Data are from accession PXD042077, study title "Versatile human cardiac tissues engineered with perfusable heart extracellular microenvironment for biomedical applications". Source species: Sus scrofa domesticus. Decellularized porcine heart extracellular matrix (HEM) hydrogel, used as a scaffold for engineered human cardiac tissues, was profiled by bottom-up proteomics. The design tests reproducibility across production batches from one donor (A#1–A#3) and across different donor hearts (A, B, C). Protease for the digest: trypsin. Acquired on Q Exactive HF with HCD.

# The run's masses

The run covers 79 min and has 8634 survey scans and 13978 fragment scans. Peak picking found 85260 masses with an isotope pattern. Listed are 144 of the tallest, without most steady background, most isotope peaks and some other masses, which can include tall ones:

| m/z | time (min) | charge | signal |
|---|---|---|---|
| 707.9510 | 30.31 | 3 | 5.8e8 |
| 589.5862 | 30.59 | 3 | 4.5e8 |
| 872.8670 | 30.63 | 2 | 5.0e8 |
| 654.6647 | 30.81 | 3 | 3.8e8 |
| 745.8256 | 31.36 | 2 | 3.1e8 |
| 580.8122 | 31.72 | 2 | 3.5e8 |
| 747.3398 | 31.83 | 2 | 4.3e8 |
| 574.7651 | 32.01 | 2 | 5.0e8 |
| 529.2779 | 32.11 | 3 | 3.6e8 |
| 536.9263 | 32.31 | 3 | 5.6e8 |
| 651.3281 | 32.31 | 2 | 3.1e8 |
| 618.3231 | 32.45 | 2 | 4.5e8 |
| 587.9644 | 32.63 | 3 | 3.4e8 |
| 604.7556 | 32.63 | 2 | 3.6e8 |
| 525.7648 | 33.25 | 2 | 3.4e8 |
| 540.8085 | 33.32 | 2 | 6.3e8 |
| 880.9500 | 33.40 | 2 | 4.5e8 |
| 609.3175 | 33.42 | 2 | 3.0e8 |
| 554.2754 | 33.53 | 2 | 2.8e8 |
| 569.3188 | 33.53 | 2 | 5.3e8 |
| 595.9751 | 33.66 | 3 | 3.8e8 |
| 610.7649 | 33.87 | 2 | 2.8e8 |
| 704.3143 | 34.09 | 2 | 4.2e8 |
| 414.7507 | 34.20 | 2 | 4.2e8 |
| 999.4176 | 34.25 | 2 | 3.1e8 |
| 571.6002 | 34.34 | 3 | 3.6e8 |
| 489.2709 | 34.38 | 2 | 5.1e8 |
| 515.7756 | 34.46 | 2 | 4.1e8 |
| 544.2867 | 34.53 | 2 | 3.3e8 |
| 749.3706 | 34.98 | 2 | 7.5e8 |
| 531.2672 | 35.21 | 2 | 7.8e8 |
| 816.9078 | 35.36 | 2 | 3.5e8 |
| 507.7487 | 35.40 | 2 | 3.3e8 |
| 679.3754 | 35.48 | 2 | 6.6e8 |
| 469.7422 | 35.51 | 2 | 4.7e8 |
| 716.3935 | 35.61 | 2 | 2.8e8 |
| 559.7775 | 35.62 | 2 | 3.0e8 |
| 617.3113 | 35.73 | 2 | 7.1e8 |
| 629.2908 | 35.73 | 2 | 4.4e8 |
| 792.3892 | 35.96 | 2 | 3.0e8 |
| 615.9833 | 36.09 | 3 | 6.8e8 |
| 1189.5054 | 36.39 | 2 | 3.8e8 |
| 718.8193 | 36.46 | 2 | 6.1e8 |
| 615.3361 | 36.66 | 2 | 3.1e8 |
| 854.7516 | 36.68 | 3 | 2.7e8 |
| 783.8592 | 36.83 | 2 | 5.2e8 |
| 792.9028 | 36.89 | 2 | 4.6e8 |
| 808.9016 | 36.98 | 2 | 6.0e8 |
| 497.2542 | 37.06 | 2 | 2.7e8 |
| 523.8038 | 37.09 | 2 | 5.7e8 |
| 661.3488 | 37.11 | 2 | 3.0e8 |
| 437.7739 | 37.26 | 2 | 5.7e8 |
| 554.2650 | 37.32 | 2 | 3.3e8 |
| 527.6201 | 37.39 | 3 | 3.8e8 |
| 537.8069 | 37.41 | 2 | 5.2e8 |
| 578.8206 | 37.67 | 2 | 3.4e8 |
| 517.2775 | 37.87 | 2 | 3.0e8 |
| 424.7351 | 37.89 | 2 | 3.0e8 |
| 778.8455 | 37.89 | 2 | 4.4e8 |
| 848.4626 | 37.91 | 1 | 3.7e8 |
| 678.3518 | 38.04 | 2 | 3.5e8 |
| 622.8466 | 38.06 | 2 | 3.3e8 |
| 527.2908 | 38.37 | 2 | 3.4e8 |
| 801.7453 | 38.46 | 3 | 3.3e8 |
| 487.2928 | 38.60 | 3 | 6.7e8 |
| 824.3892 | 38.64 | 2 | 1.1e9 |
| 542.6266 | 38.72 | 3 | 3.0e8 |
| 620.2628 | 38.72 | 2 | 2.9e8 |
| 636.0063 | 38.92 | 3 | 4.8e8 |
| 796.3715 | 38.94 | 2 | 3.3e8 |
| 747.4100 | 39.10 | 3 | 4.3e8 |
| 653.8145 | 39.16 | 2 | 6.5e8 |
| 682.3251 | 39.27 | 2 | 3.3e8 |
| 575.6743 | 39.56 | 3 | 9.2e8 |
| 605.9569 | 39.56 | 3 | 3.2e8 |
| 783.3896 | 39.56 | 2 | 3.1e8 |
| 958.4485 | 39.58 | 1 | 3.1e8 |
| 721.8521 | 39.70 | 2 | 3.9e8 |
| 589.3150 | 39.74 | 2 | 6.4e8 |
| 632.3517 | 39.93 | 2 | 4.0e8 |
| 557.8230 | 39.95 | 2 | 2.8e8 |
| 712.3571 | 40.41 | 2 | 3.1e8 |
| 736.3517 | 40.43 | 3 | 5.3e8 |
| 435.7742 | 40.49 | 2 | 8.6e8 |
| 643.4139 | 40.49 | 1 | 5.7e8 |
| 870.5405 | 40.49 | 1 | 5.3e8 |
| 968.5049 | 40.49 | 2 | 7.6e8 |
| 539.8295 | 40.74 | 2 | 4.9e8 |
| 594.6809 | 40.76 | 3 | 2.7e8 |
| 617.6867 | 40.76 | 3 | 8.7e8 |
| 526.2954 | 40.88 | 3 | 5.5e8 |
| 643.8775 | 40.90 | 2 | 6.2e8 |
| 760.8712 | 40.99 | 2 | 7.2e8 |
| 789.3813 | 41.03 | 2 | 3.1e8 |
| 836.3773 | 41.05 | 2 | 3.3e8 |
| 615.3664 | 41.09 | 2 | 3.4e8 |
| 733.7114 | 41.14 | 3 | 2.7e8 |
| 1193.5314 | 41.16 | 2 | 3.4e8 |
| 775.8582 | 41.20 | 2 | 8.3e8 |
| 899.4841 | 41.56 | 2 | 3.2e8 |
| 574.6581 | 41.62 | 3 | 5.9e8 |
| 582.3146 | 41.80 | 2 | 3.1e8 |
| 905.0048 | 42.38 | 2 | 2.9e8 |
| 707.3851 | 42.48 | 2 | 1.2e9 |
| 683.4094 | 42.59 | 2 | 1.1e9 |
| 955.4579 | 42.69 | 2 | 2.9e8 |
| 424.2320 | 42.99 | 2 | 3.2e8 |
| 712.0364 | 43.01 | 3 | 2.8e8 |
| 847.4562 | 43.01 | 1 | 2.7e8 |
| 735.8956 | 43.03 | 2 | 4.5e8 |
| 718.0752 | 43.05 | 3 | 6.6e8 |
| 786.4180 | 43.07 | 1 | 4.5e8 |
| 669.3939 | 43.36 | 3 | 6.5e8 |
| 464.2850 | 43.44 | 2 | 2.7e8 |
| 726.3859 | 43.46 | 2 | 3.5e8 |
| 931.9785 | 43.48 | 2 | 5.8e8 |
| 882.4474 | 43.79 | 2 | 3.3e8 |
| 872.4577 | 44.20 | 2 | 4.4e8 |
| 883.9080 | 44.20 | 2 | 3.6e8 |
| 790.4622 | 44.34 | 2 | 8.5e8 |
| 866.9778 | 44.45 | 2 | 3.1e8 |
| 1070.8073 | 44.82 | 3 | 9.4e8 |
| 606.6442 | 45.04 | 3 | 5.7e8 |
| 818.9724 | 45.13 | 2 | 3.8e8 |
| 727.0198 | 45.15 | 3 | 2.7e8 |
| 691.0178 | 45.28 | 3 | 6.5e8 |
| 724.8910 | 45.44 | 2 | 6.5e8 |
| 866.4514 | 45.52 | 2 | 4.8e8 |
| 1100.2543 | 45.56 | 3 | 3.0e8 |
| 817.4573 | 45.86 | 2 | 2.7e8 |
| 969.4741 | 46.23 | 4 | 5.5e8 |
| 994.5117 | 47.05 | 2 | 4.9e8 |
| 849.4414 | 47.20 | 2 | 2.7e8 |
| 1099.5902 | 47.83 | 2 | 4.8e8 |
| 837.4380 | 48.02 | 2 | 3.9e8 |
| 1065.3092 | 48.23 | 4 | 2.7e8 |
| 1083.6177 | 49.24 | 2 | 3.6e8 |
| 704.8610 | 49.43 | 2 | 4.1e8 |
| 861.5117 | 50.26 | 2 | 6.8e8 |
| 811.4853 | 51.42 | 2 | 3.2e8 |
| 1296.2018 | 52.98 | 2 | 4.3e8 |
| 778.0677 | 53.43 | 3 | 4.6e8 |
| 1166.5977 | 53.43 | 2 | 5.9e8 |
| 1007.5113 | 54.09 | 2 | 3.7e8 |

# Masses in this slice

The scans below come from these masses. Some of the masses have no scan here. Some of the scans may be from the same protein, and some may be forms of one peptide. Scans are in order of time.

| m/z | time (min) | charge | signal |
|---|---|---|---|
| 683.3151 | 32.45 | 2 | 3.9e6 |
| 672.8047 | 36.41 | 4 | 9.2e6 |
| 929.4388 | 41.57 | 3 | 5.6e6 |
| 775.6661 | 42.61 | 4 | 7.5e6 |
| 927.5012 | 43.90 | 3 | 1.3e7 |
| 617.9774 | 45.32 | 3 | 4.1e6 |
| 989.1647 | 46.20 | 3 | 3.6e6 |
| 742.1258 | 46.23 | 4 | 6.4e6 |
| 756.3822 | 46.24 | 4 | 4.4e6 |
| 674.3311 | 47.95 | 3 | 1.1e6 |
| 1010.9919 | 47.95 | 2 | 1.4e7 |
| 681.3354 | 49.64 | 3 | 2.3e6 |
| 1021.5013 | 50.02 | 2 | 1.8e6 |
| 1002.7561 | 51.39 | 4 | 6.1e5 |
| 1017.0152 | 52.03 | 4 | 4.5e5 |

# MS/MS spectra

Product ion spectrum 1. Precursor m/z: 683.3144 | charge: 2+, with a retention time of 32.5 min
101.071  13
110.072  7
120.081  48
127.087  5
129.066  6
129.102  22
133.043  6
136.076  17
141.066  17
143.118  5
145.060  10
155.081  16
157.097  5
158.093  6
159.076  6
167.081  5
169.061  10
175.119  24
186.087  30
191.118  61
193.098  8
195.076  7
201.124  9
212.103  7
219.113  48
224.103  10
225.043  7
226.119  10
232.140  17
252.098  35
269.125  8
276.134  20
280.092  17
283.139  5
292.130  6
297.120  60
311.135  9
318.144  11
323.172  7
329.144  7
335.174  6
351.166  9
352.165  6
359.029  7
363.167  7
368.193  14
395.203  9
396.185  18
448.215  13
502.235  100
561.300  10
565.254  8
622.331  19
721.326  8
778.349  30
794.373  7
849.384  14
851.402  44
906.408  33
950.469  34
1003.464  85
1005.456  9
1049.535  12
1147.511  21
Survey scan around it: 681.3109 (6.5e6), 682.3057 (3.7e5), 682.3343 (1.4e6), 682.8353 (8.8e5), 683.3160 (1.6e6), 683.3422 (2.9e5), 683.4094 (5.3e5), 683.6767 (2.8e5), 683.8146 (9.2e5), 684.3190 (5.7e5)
Interpreted peaks: 101.071: GA-28 internal, 120.081: Imm-F, 127.087: PG-28 internal, 129.066: GA internal, 133.043: Imm-C(cam), 145.060: GS internal, 155.081: PG internal, 158.093: y1-17, 175.119: y1, 186.087: GAG internal, 191.118: a2, 201.124: IS internal, 219.113: b2, 226.119: PGA internal, 232.140: y2, 276.134: b3, 283.139: PGAG internal, 292.130: FGS internal, 335.174: a4, 363.167: b4, 448.215: y4, 502.235: y10^2, 561.300: y5, 565.254: y12-18^2, 721.326: y6, 778.349: y7, 849.384: y8, 906.408: y9, 1003.464: y10, 1005.456: b11, 1147.511: y12
Likeliest peptide: AFGSPGAGC[+57.0215]ISEGR, 0.99
Source protein: protein-ribulosamine 3-kinase (A0A8D1JS46)

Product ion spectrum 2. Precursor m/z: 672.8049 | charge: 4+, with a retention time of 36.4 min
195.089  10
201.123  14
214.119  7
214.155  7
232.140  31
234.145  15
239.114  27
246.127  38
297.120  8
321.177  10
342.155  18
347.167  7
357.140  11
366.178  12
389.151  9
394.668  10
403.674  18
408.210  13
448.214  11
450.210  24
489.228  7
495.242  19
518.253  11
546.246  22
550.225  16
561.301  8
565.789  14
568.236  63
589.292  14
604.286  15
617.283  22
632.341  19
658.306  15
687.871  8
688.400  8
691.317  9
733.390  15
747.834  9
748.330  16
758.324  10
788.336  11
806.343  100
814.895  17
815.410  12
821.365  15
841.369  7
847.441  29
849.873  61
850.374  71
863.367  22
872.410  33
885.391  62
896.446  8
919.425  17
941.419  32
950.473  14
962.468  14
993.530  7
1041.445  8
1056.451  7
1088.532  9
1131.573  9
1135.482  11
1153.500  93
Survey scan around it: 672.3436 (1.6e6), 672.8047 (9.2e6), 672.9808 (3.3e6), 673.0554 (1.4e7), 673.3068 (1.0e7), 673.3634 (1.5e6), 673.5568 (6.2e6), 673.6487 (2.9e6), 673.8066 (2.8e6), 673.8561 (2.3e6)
Interpreted peaks: 234.145: y2, 239.114: b2, 321.177: y3, 342.155: FH[+57.0215] internal, 357.140: PGSD internal, 366.178: PGGPG internal, 394.668: b9-18^2, 403.674: b9^2, 408.210: y4, 450.210: b5, 489.228: FFH[+57.0215] internal, 495.242: y5, 546.246: GFFH[+57.0215] internal, 604.286: b7, 658.306: y6, 691.317: b8, 747.834: y13^2, 788.336: b9-18, 806.343: b9, 821.365: y14^2, 841.369: y15-17^2, 849.873: y15^2, 850.374: y15^2 isotope, 885.391: y16^2, 919.425: b10, 941.419: y9, 1056.451: y10, 1135.482: y11-18, 1153.500: y11
Likeliest peptide: THPGGPGSDLAGFFH[+57.0215]PDGPEYSSSSK, 0.70
Source protein: Fibrinogen alpha chain (A0A8D1JIP8), if the peptide is right

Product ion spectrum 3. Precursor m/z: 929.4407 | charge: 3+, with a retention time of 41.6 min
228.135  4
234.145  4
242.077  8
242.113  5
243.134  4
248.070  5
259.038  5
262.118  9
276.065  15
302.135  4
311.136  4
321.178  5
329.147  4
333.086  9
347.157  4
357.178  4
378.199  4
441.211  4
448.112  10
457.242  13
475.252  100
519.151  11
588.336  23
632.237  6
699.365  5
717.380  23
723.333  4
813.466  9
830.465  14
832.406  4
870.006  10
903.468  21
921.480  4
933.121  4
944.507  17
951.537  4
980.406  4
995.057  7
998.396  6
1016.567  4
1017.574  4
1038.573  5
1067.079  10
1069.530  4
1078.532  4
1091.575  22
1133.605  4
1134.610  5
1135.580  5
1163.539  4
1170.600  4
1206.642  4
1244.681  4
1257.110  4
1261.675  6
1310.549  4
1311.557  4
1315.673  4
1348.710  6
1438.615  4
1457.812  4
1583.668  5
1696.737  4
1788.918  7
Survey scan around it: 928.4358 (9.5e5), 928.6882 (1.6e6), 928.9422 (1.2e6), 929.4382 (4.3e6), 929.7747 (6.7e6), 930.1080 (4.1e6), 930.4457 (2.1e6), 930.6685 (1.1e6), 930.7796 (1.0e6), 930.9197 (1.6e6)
Interpreted peaks: 228.135: NI internal, 234.145: y2, 242.113: PSG internal, 243.134: IE internal, 248.070: a2, 262.118: FN internal, 276.065: b2, 321.178: y3, 329.147: PGSS internal, 333.086: b3, 357.178: NIE internal, 378.199: y4, 441.211: PSGAQ internal, 448.112: b4, 457.242: y5-18, 475.252: y5, 519.151: b5, 588.336: y6, 632.237: b6, 699.365: y7-18, 717.380: y7, 830.465: y8, 944.507: y9, 998.396: b9, 1069.530: y21-17^2, 1091.575: y10, 1261.675: y12, 1310.549: b13, 1311.557: b13 isotope, 1348.710: y13, 1438.615: b14, 1788.918: y18
Likeliest peptide: DC[+57.0215]GDALQTHPSGAQSGIFNIELPGSSK, 0.99
Source protein: Fibrinogen alpha chain (A0A8D1JIP8)

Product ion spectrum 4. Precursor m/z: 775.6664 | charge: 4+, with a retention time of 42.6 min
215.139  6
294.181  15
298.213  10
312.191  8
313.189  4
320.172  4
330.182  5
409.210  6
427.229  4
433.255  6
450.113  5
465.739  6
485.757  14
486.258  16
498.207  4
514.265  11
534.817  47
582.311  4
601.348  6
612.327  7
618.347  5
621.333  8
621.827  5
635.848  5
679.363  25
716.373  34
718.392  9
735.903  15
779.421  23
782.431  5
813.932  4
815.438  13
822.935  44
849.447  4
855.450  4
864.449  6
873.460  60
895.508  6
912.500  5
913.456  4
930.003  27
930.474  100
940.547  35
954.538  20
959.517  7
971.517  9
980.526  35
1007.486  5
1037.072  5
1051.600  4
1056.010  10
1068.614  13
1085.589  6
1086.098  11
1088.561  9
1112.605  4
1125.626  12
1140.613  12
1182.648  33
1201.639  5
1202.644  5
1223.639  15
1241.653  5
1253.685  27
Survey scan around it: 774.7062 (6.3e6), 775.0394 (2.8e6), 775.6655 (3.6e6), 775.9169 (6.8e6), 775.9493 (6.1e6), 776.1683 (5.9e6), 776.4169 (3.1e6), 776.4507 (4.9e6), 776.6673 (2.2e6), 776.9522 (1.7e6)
Interpreted peaks: 215.139: LT internal, 294.181: PLT-18 internal, 312.191: PLT internal, 320.172: b2, 433.255: b3, 465.739: b8^2, 514.265: b9^2, 534.817: y10^2, 582.311: y5-17, 601.348: b5, 612.327: b11-18^2, 621.333: b11^2, 635.848: y12^2, 679.363: y13^2, 716.373: b6, 735.903: y14^2, 779.421: y15^2, 782.431: y7-17, 813.932: y16-18^2, 815.438: b7, 822.935: y16^2, 864.449: y17-18^2, 873.460: y17^2, 895.508: y8-17, 930.003: y18^2, 930.474: b8, 971.517: y19-18^2, 980.526: y19^2, 1037.072: y20^2, 1051.600: y10-17, 1068.614: y10, 1085.589: y21^2, 1086.098: y21^2 isotope, 1112.605: a10, 1140.613: b10, 1201.639: b23^2, 1223.639: b11-18, 1241.653: b11
Likeliest peptide: YRIPADVDPLTITSSLSSDGVLTVNGPRR, 0.99
Source protein: Alpha-crystallin B chain (CRYAB, Q7M2W6)
Probable co-eluting peptide: ALIAGGGAPEIELALR/2 at m/z 775.95, with 298.213: b3, 940.547: y8, 1125.626: y11, 1182.648: y12, 1253.685: y13

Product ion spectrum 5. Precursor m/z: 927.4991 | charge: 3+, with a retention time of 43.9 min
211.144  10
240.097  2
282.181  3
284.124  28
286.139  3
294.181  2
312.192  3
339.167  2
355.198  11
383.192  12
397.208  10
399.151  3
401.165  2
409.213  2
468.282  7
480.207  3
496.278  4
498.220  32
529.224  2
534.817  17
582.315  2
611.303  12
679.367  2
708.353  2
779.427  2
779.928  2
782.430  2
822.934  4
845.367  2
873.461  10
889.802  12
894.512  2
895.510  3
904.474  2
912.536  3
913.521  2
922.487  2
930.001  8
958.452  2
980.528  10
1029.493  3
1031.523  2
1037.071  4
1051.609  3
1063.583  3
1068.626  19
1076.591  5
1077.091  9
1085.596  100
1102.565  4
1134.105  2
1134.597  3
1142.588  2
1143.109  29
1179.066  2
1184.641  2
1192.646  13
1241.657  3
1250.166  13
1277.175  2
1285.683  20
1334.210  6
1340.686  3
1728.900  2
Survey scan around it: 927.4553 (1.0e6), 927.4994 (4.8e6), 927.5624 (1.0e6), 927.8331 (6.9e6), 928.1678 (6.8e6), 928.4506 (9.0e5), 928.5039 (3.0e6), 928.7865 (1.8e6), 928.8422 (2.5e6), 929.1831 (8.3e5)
Against scan 4, the neutral mass is about 319.16 Da lighter. Recurring here: scan 4's y13^2, y15^2, y16^2, y17^2, y18^2, y19^2, y20^2 and y21^2. Shifted by that mass: that scan's b5 to 282.181 (b3 here), b6 to 397.208 (b4 here), b7 to 496.278 (b5 here), b8 to 611.303 (b6 here), b11 to 922.487 (b9 here).
Interpreted peaks: 211.144: b2, 282.181: b3, 284.124: PAD internal, 286.139: ADV internal, 294.181: PLT-18 internal, 312.192: PLT internal, 383.192: PADV internal, 397.208: b4, 401.165: ADVD internal, 468.282: a5, 496.278: b5, 498.220: PADVD internal, 534.817: y10^2, 582.315: y5-17, 611.303: b6, 679.367: y13^2, 708.353: b7, 779.427: y15^2, 779.928: y15^2 isotope, 782.430: y7-17, 822.934: y16^2, 873.461: y17^2, 889.802: y26^3, 895.510: y8-17, 904.474: b9-18, 912.536: y8, 922.487: b9, 930.001: y18^2, 980.528: y19^2, 1037.071: y20^2, 1051.609: y10-17, 1068.626: y10, 1076.591: y21-18^2, 1077.091: y21-17^2, 1085.596: y21^2, 1134.105: y22-18^2, 1134.597: y22-17^2, 1143.109: y22^2, 1192.646: y23^2, 1241.657: y24-17^2, 1250.166: y24^2, 1277.175: y25-17^2, 1285.683: y25^2, 1334.210: y26^2, 1340.686: y13-17, 1728.900: y17-17
Likeliest peptide: IPADVDPLTITSSLSSDGVLTVNGPRR, 0.99
Source protein: Alpha-crystallin B chain (CRYAB, Q7M2W6)

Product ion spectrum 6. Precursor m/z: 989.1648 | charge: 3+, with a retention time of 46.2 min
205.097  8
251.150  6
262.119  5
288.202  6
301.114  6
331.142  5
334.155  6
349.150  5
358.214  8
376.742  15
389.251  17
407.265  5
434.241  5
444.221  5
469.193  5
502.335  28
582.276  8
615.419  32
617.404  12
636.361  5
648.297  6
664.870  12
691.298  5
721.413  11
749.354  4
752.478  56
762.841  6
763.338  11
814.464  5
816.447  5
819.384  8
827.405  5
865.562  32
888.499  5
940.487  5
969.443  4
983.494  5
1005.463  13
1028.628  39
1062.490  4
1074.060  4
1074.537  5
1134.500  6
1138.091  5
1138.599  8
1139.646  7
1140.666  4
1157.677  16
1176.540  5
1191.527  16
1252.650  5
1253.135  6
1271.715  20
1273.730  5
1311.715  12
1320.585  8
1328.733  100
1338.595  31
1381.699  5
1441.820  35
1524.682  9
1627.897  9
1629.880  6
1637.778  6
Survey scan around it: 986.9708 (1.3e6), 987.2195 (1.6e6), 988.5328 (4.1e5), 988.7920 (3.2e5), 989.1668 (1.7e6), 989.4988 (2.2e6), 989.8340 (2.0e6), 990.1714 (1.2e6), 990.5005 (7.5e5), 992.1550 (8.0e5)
Interpreted peaks: 205.097: b2, 251.150: LH internal, 262.119: b3, 288.202: y2, 301.114: GNE internal, 331.142: b4-18, 334.155: FW internal, 349.150: b4, 376.742: y6^2, 389.251: y3, 444.221: b5-18, 502.335: y4, 615.419: y5, 636.361: y10^2, 664.870: y11^2, 691.298: b7, 721.413: y12^2, 752.478: y6, 762.841: b14^2, 763.338: b14^2 isotope, 865.562: y7, 969.443: b18^2, 983.494: precursor-17^3, 1005.463: b10, 1028.628: y8, 1062.490: b11, 1074.060: y18^2, 1138.091: y19^2, 1138.599: y19^2 isotope, 1139.646: y9-18, 1157.677: y9, 1191.527: b12, 1271.715: y10, 1311.715: y11-17, 1320.585: b13-18, 1328.733: y11, 1338.595: b13, 1441.820: y12, 1524.682: b14, 1627.897: y13, 1637.778: b15
Likeliest peptide: GFGSLNDKGEGEFWLGNEYLHLLTLR, 0.99
Source protein: Fibrinogen alpha chain (A0A8D1JIP8)

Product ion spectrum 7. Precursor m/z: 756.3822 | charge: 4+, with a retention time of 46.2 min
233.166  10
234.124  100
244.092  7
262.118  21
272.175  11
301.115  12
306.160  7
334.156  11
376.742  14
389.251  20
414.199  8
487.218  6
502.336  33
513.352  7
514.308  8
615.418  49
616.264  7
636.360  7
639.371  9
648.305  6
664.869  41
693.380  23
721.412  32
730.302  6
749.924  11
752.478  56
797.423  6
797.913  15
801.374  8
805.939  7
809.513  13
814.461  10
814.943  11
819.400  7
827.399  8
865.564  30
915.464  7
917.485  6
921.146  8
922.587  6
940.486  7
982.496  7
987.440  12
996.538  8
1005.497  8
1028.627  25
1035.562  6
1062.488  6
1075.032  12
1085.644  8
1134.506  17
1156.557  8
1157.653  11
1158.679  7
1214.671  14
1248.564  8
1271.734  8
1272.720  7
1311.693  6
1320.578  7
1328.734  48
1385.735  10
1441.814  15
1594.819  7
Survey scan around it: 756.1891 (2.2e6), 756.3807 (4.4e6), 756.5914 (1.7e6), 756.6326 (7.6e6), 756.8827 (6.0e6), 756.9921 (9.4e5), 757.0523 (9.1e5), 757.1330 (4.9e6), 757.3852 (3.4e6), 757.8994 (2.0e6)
Interpreted peaks: 234.124: a2, 244.092: NE internal, 262.118: b2, 301.115: GNE internal, 306.160: FW-28 internal, 334.156: FW internal, 376.742: y6^2, 389.251: y3, 414.199: LGNE internal, 502.336: y4, 615.418: y5, 616.264: b6-17, 636.360: y10^2, 664.869: y11^2, 721.412: y12^2, 752.478: y6, 797.423: y20^3, 805.939: y13-17^2, 814.461: y13^2, 865.564: y7, 921.146: y24^3, 1028.627: y8, 1062.488: b10, 1157.653: y9, 1248.564: b12, 1311.693: y11-17, 1328.734: y11, 1441.814: y12
Likeliest peptide: [+57.0215]-GFGSLNDKGEGEFWLGNEYLHLLTLR, 0.45 / GFGSLNDKGE[+57.0215]GEFWLGNEYLHLLTLR, 0.05 / GFGSLNDKGEGE[+57.0215]FWLGNEYLHLLTLR, 0.05
The site of the modification is ambiguous.
Source protein: Fibrinogen alpha chain (A0A8D1JIP8), if the peptide is right

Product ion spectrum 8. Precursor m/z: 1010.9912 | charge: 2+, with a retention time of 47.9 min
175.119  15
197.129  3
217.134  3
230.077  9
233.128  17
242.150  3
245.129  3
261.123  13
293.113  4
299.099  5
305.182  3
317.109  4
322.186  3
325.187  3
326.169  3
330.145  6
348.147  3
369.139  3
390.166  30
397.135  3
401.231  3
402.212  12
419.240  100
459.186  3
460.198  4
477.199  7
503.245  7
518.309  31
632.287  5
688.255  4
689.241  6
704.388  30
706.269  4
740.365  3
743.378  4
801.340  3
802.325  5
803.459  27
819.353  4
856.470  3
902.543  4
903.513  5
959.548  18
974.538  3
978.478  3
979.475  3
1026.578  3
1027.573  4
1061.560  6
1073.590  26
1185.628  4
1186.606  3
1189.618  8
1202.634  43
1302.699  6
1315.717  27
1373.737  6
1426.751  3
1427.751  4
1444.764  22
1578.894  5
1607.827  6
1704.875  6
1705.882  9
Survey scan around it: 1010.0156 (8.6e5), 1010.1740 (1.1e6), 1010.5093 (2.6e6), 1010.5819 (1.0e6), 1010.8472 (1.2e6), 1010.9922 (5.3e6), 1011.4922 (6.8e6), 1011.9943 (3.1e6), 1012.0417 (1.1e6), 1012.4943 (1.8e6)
Interpreted peaks: 175.119: y1, 197.129: VP internal, 217.134: PF-28 internal, 230.077: b2, 233.128: PY-28 internal, 245.129: PF internal, 261.123: PY internal, 293.113: YE internal, 299.099: b3-18, 317.109: b3, 322.186: y2, 390.166: PYE internal, 397.135: b4-17, 401.231: y3-18, 402.212: y3-17, 419.240: y3, 477.199: SPYE internal, 518.309: y4, 688.255: b6-18, 689.241: b6-17, 704.388: y5, 706.269: b6, 801.340: b7-18, 802.325: b7-17, 803.459: y6, 819.353: b7, 959.548: y8, 1073.590: y9, 1202.634: y10, 1315.717: y11, 1426.751: y12-18, 1427.751: y12-18 isotope, 1444.764: y12, 1607.827: y13, 1704.875: y14, 1705.882: y14 isotope
Likeliest peptide: DNSPYEIENGVVWVPFR, 0.99
Source protein: Fibrinogen alpha chain (A0A8D1JIP8)
Probable co-eluting peptide: FSMLVAAIQSAGLTETLNR/2 at m/z 1011.54, with 1061.560: y10, 1189.618: y11, 1302.699: y12, 1373.737: y13

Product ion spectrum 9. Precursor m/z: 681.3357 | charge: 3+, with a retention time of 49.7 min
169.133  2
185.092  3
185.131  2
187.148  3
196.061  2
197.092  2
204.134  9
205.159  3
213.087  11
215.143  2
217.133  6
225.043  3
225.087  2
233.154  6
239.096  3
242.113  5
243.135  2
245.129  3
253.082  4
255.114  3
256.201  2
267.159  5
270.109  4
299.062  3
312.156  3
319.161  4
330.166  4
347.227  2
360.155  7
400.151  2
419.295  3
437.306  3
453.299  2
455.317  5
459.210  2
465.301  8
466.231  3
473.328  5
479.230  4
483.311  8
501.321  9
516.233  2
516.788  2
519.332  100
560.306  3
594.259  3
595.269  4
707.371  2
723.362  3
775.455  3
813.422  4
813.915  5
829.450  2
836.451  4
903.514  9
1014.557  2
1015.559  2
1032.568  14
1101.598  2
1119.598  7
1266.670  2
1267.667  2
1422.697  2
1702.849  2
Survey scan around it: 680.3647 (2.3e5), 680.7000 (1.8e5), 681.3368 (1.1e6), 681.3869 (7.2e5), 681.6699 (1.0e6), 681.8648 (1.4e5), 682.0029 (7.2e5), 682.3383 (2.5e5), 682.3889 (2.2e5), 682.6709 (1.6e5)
Interpreted peaks: 204.134: y2, 242.113: a2, 270.109: b2, 319.161: y3, 360.155: FPD internal, 466.231: y4, 479.230: FFSP internal, 516.788: y9^2, 560.306: y10^2, 594.259: PDFFS internal, 595.269: y5, 707.371: y12^2, 723.362: y6, 813.422: y14^2, 836.451: y7, 1014.557: y9-18, 1015.559: y9-17, 1032.568: y9, 1101.598: y10-18, 1119.598: y10, 1266.670: y11, 1267.667: y11 isotope
Likeliest peptide: [+57.0215]-DPFPDFFSPVLKEFDGK, 0.55 / DPFPD[+57.0215]FFSPVLKEFDGK, 0.05
The site of the modification is ambiguous.
Source protein: Fibrinogen alpha chain (A0A8D1JIP8), if the peptide is right

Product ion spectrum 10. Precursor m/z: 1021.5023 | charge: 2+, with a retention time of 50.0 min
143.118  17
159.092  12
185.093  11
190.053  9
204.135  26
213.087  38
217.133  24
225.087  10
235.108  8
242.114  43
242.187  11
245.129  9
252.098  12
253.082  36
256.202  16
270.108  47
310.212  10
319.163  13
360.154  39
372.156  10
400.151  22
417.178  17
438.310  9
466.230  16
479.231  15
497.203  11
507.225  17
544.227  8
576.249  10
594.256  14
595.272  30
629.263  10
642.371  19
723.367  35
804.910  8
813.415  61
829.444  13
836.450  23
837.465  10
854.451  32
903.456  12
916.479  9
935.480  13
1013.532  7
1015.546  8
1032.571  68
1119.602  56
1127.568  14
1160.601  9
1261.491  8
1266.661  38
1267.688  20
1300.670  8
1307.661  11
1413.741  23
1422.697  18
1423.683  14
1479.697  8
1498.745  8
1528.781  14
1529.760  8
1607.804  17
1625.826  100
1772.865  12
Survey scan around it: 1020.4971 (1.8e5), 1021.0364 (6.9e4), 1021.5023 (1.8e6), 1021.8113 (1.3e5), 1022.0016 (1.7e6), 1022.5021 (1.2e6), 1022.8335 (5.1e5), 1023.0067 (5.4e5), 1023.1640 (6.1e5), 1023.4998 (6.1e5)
Interpreted peaks: 185.093: SP internal, 204.135: y2, 213.087: PD internal, 217.133: PF-28 internal, 235.108: FS internal, 242.114: a2, 242.187: LK internal, 245.129: PF internal, 252.098: b2-18, 270.108: b2, 310.212: PVL internal, 319.163: y3, 360.154: FPD internal, 417.178: b3, 438.310: PVLK internal, 466.230: y4, 479.231: FFSP internal, 497.203: DFFS internal, 507.225: FPDF internal, 594.256: PDFFS internal, 595.272: y5, 629.263: b5, 723.367: y6, 804.910: y14-17^2, 813.415: y14^2, 836.450: y7, 935.480: y16^2, 1015.546: y9-17, 1032.571: y9, 1119.602: y10, 1266.661: y11, 1413.741: y12, 1528.781: y13, 1607.804: y14-18, 1625.826: y14
Likeliest peptide: [+57.0215]-DPFPDFFSPVLKEFDGK, 0.80 / D[+57.0215]PFPDFFSPVLKEFDGK, 0.10
The site of the modification is ambiguous.
Source protein: Fibrinogen alpha chain (A0A8D1JIP8)

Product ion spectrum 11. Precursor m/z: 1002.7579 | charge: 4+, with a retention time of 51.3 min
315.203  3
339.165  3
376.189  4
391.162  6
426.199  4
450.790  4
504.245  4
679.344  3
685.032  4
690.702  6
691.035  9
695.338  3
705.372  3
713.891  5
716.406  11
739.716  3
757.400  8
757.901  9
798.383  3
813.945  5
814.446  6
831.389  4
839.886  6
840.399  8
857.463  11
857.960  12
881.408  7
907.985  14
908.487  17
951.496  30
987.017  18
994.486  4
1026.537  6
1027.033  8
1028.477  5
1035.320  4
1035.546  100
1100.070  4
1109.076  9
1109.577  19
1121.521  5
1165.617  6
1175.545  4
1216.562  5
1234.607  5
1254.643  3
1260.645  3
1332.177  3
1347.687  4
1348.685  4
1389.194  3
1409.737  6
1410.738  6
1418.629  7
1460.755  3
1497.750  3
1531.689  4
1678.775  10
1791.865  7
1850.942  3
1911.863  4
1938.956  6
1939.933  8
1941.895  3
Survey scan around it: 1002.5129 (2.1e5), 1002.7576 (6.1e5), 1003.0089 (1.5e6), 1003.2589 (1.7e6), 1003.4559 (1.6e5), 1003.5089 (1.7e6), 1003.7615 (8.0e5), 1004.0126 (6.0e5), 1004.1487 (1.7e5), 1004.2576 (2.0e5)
Interpreted peaks: 376.189: b3, 391.162: FDQ internal, 504.245: b4, 690.702: y18^3, 691.035: y18^3 isotope, 705.372: y11-17^2, 713.891: y11^2, 716.406: y6, 739.716: y19^3, 757.400: y12^2, 757.901: y12^2 isotope, 798.383: b6, 813.945: y13^2, 814.446: y13^2 isotope, 831.389: b14-17^2, 839.886: b14^2, 857.463: y14^2, 857.960: y14^2 isotope, 907.985: y15^2, 908.487: y15^2 isotope, 951.496: y16^2, 987.017: y17^2, 1026.537: y18-18^2, 1027.033: y18-17^2, 1035.546: y18^2, 1100.070: y19-18^2, 1109.076: y19^2, 1109.577: y19^2 isotope, 1121.521: b9, 1165.617: y20^2, 1216.562: b10-18, 1234.607: b10, 1347.687: b11, 1348.685: b11 isotope, 1409.737: y11-17, 1410.738: y11-17 isotope, 1678.775: b14, 1791.865: b15, 1938.956: b16
Likeliest peptide: LFDQFFGEHLLESDLFPASTSLSPFYFRPPSFLR, 0.99
Source protein: Alpha-crystallin B chain (CRYAB, Q7M2W6)

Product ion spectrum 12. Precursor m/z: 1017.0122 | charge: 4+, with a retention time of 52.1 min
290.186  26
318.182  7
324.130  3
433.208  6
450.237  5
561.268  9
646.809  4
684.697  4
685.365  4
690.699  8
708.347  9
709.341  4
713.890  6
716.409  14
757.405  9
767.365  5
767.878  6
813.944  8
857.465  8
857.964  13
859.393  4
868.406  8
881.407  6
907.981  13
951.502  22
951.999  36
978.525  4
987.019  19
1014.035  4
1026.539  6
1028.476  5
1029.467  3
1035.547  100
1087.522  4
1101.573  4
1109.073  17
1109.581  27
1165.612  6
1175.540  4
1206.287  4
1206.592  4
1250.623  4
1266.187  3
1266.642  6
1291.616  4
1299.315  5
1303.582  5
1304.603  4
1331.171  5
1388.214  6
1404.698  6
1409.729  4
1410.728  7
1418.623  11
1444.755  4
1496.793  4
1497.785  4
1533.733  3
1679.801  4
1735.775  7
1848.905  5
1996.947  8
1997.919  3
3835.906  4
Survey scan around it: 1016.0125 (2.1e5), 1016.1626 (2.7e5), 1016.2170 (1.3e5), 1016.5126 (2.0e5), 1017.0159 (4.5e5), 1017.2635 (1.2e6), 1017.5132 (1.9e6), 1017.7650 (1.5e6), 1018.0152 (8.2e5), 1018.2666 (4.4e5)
Against scan 11, the neutral mass is about 57.02 Da heavier. The peaks in common include scan 11's y14^2, y15^2, y16^2, y17^2, y18^2, y18^3, y19^2 and y20^2. Shifted by that mass: that scan's b3 to 433.208, b4 to 561.268, b10 to 1291.616, b11 to 1404.698, b14 to 1735.775.
Interpreted peaks: 290.186: a2, 318.182: b2, 324.130: GEH internal, 433.208: b3, 561.268: b4, 690.699: y18^3, 708.347: b5, 713.890: y11^2, 716.409: y6, 757.405: y12^2, 767.365: b12^2, 813.944: y13^2, 857.465: y14^2, 857.964: y14^2 isotope, 859.393: b14-18^2, 868.406: b14^2, 907.981: y15^2, 951.502: y16^2, 951.999: y16^2 isotope, 987.019: y17^2, 1026.539: y18-18^2, 1035.547: y18^2, 1109.073: y19^2, 1109.581: y19^2 isotope, 1165.612: y20^2, 1266.642: y22^2, 1291.616: b10, 1331.171: y23^2, 1404.698: b11, 1409.729: y11-17, 1410.728: y11-17 isotope, 1496.793: y12-17, 1497.785: y12-17 isotope, 1533.733: b12, 1735.775: b14, 1848.905: b15
Likeliest peptide: [+57.0215]-LFDQFFGEHLLESDLFPASTSLSPFYFRPPSFLR, 0.70
Source protein: Alpha-crystallin B chain (CRYAB, Q7M2W6), if the peptide is right

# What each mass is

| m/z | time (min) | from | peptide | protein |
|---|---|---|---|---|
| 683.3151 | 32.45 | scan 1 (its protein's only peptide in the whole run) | AFGSPGAGC[+57.0215]ISEGR | protein-ribulosamine 3-kinase (A0A8D1JS46) (rests on one peptide) |
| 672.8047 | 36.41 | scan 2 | THPGGPGSDLAGFFH[+57.0215]PDGPEYSSSSK (uncertain) | Fibrinogen alpha chain (A0A8D1JIP8), if the peptide is right |
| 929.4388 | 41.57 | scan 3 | DC[+57.0215]GDALQTHPSGAQSGIFNIELPGSSK | Fibrinogen alpha chain (A0A8D1JIP8) |
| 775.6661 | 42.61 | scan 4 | YRIPADVDPLTITSSLSSDGVLTVNGPRR | CRYAB |
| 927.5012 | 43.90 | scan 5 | IPADVDPLTITSSLSSDGVLTVNGPRR | CRYAB |
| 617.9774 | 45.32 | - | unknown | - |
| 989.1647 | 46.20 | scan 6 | GFGSLNDKGEGEFWLGNEYLHLLTLR | Fibrinogen alpha chain (A0A8D1JIP8) |
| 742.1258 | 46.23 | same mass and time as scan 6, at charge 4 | GFGSLNDKGEGEFWLGNEYLHLLTLR | Fibrinogen alpha chain (A0A8D1JIP8) |
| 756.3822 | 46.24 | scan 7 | [+57.0215]-GFGSLNDKGEGEFWLGNEYLHLLTLR (only a guess) | Fibrinogen alpha chain (A0A8D1JIP8), if the peptide is right |
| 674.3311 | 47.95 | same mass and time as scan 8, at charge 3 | DNSPYEIENGVVWVPFR | Fibrinogen alpha chain (A0A8D1JIP8) |
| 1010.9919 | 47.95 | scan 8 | DNSPYEIENGVVWVPFR | Fibrinogen alpha chain (A0A8D1JIP8) |
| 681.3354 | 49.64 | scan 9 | [+57.0215]-DPFPDFFSPVLKEFDGK (uncertain) | Fibrinogen alpha chain (A0A8D1JIP8), if the peptide is right |
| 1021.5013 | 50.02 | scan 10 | [+57.0215]-DPFPDFFSPVLKEFDGK (site uncertain) | Fibrinogen alpha chain (A0A8D1JIP8) |
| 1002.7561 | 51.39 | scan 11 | LFDQFFGEHLLESDLFPASTSLSPFYFRPPSFLR | CRYAB |
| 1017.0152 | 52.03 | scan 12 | [+57.0215]-LFDQFFGEHLLESDLFPASTSLSPFYFRPPSFLR (uncertain) | CRYAB, if the peptide is right |

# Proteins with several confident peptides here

- Scans 3, 6, 8 and 10: 4 peptides of Fibrinogen alpha chain (A0A8D1JIP8). These scans cover residues 589-605, 688-714, 752-777 and 888-904 of its 923 residues. Scans 2, 7 and 9 may belong here too.
- Scans 4, 5 and 11: 3 peptides of Alpha-crystallin B chain (CRYAB, Q7M2W6). These scans cover residues 23-56 and 122-150 of its 175 residues. Scan 12 may belong here too.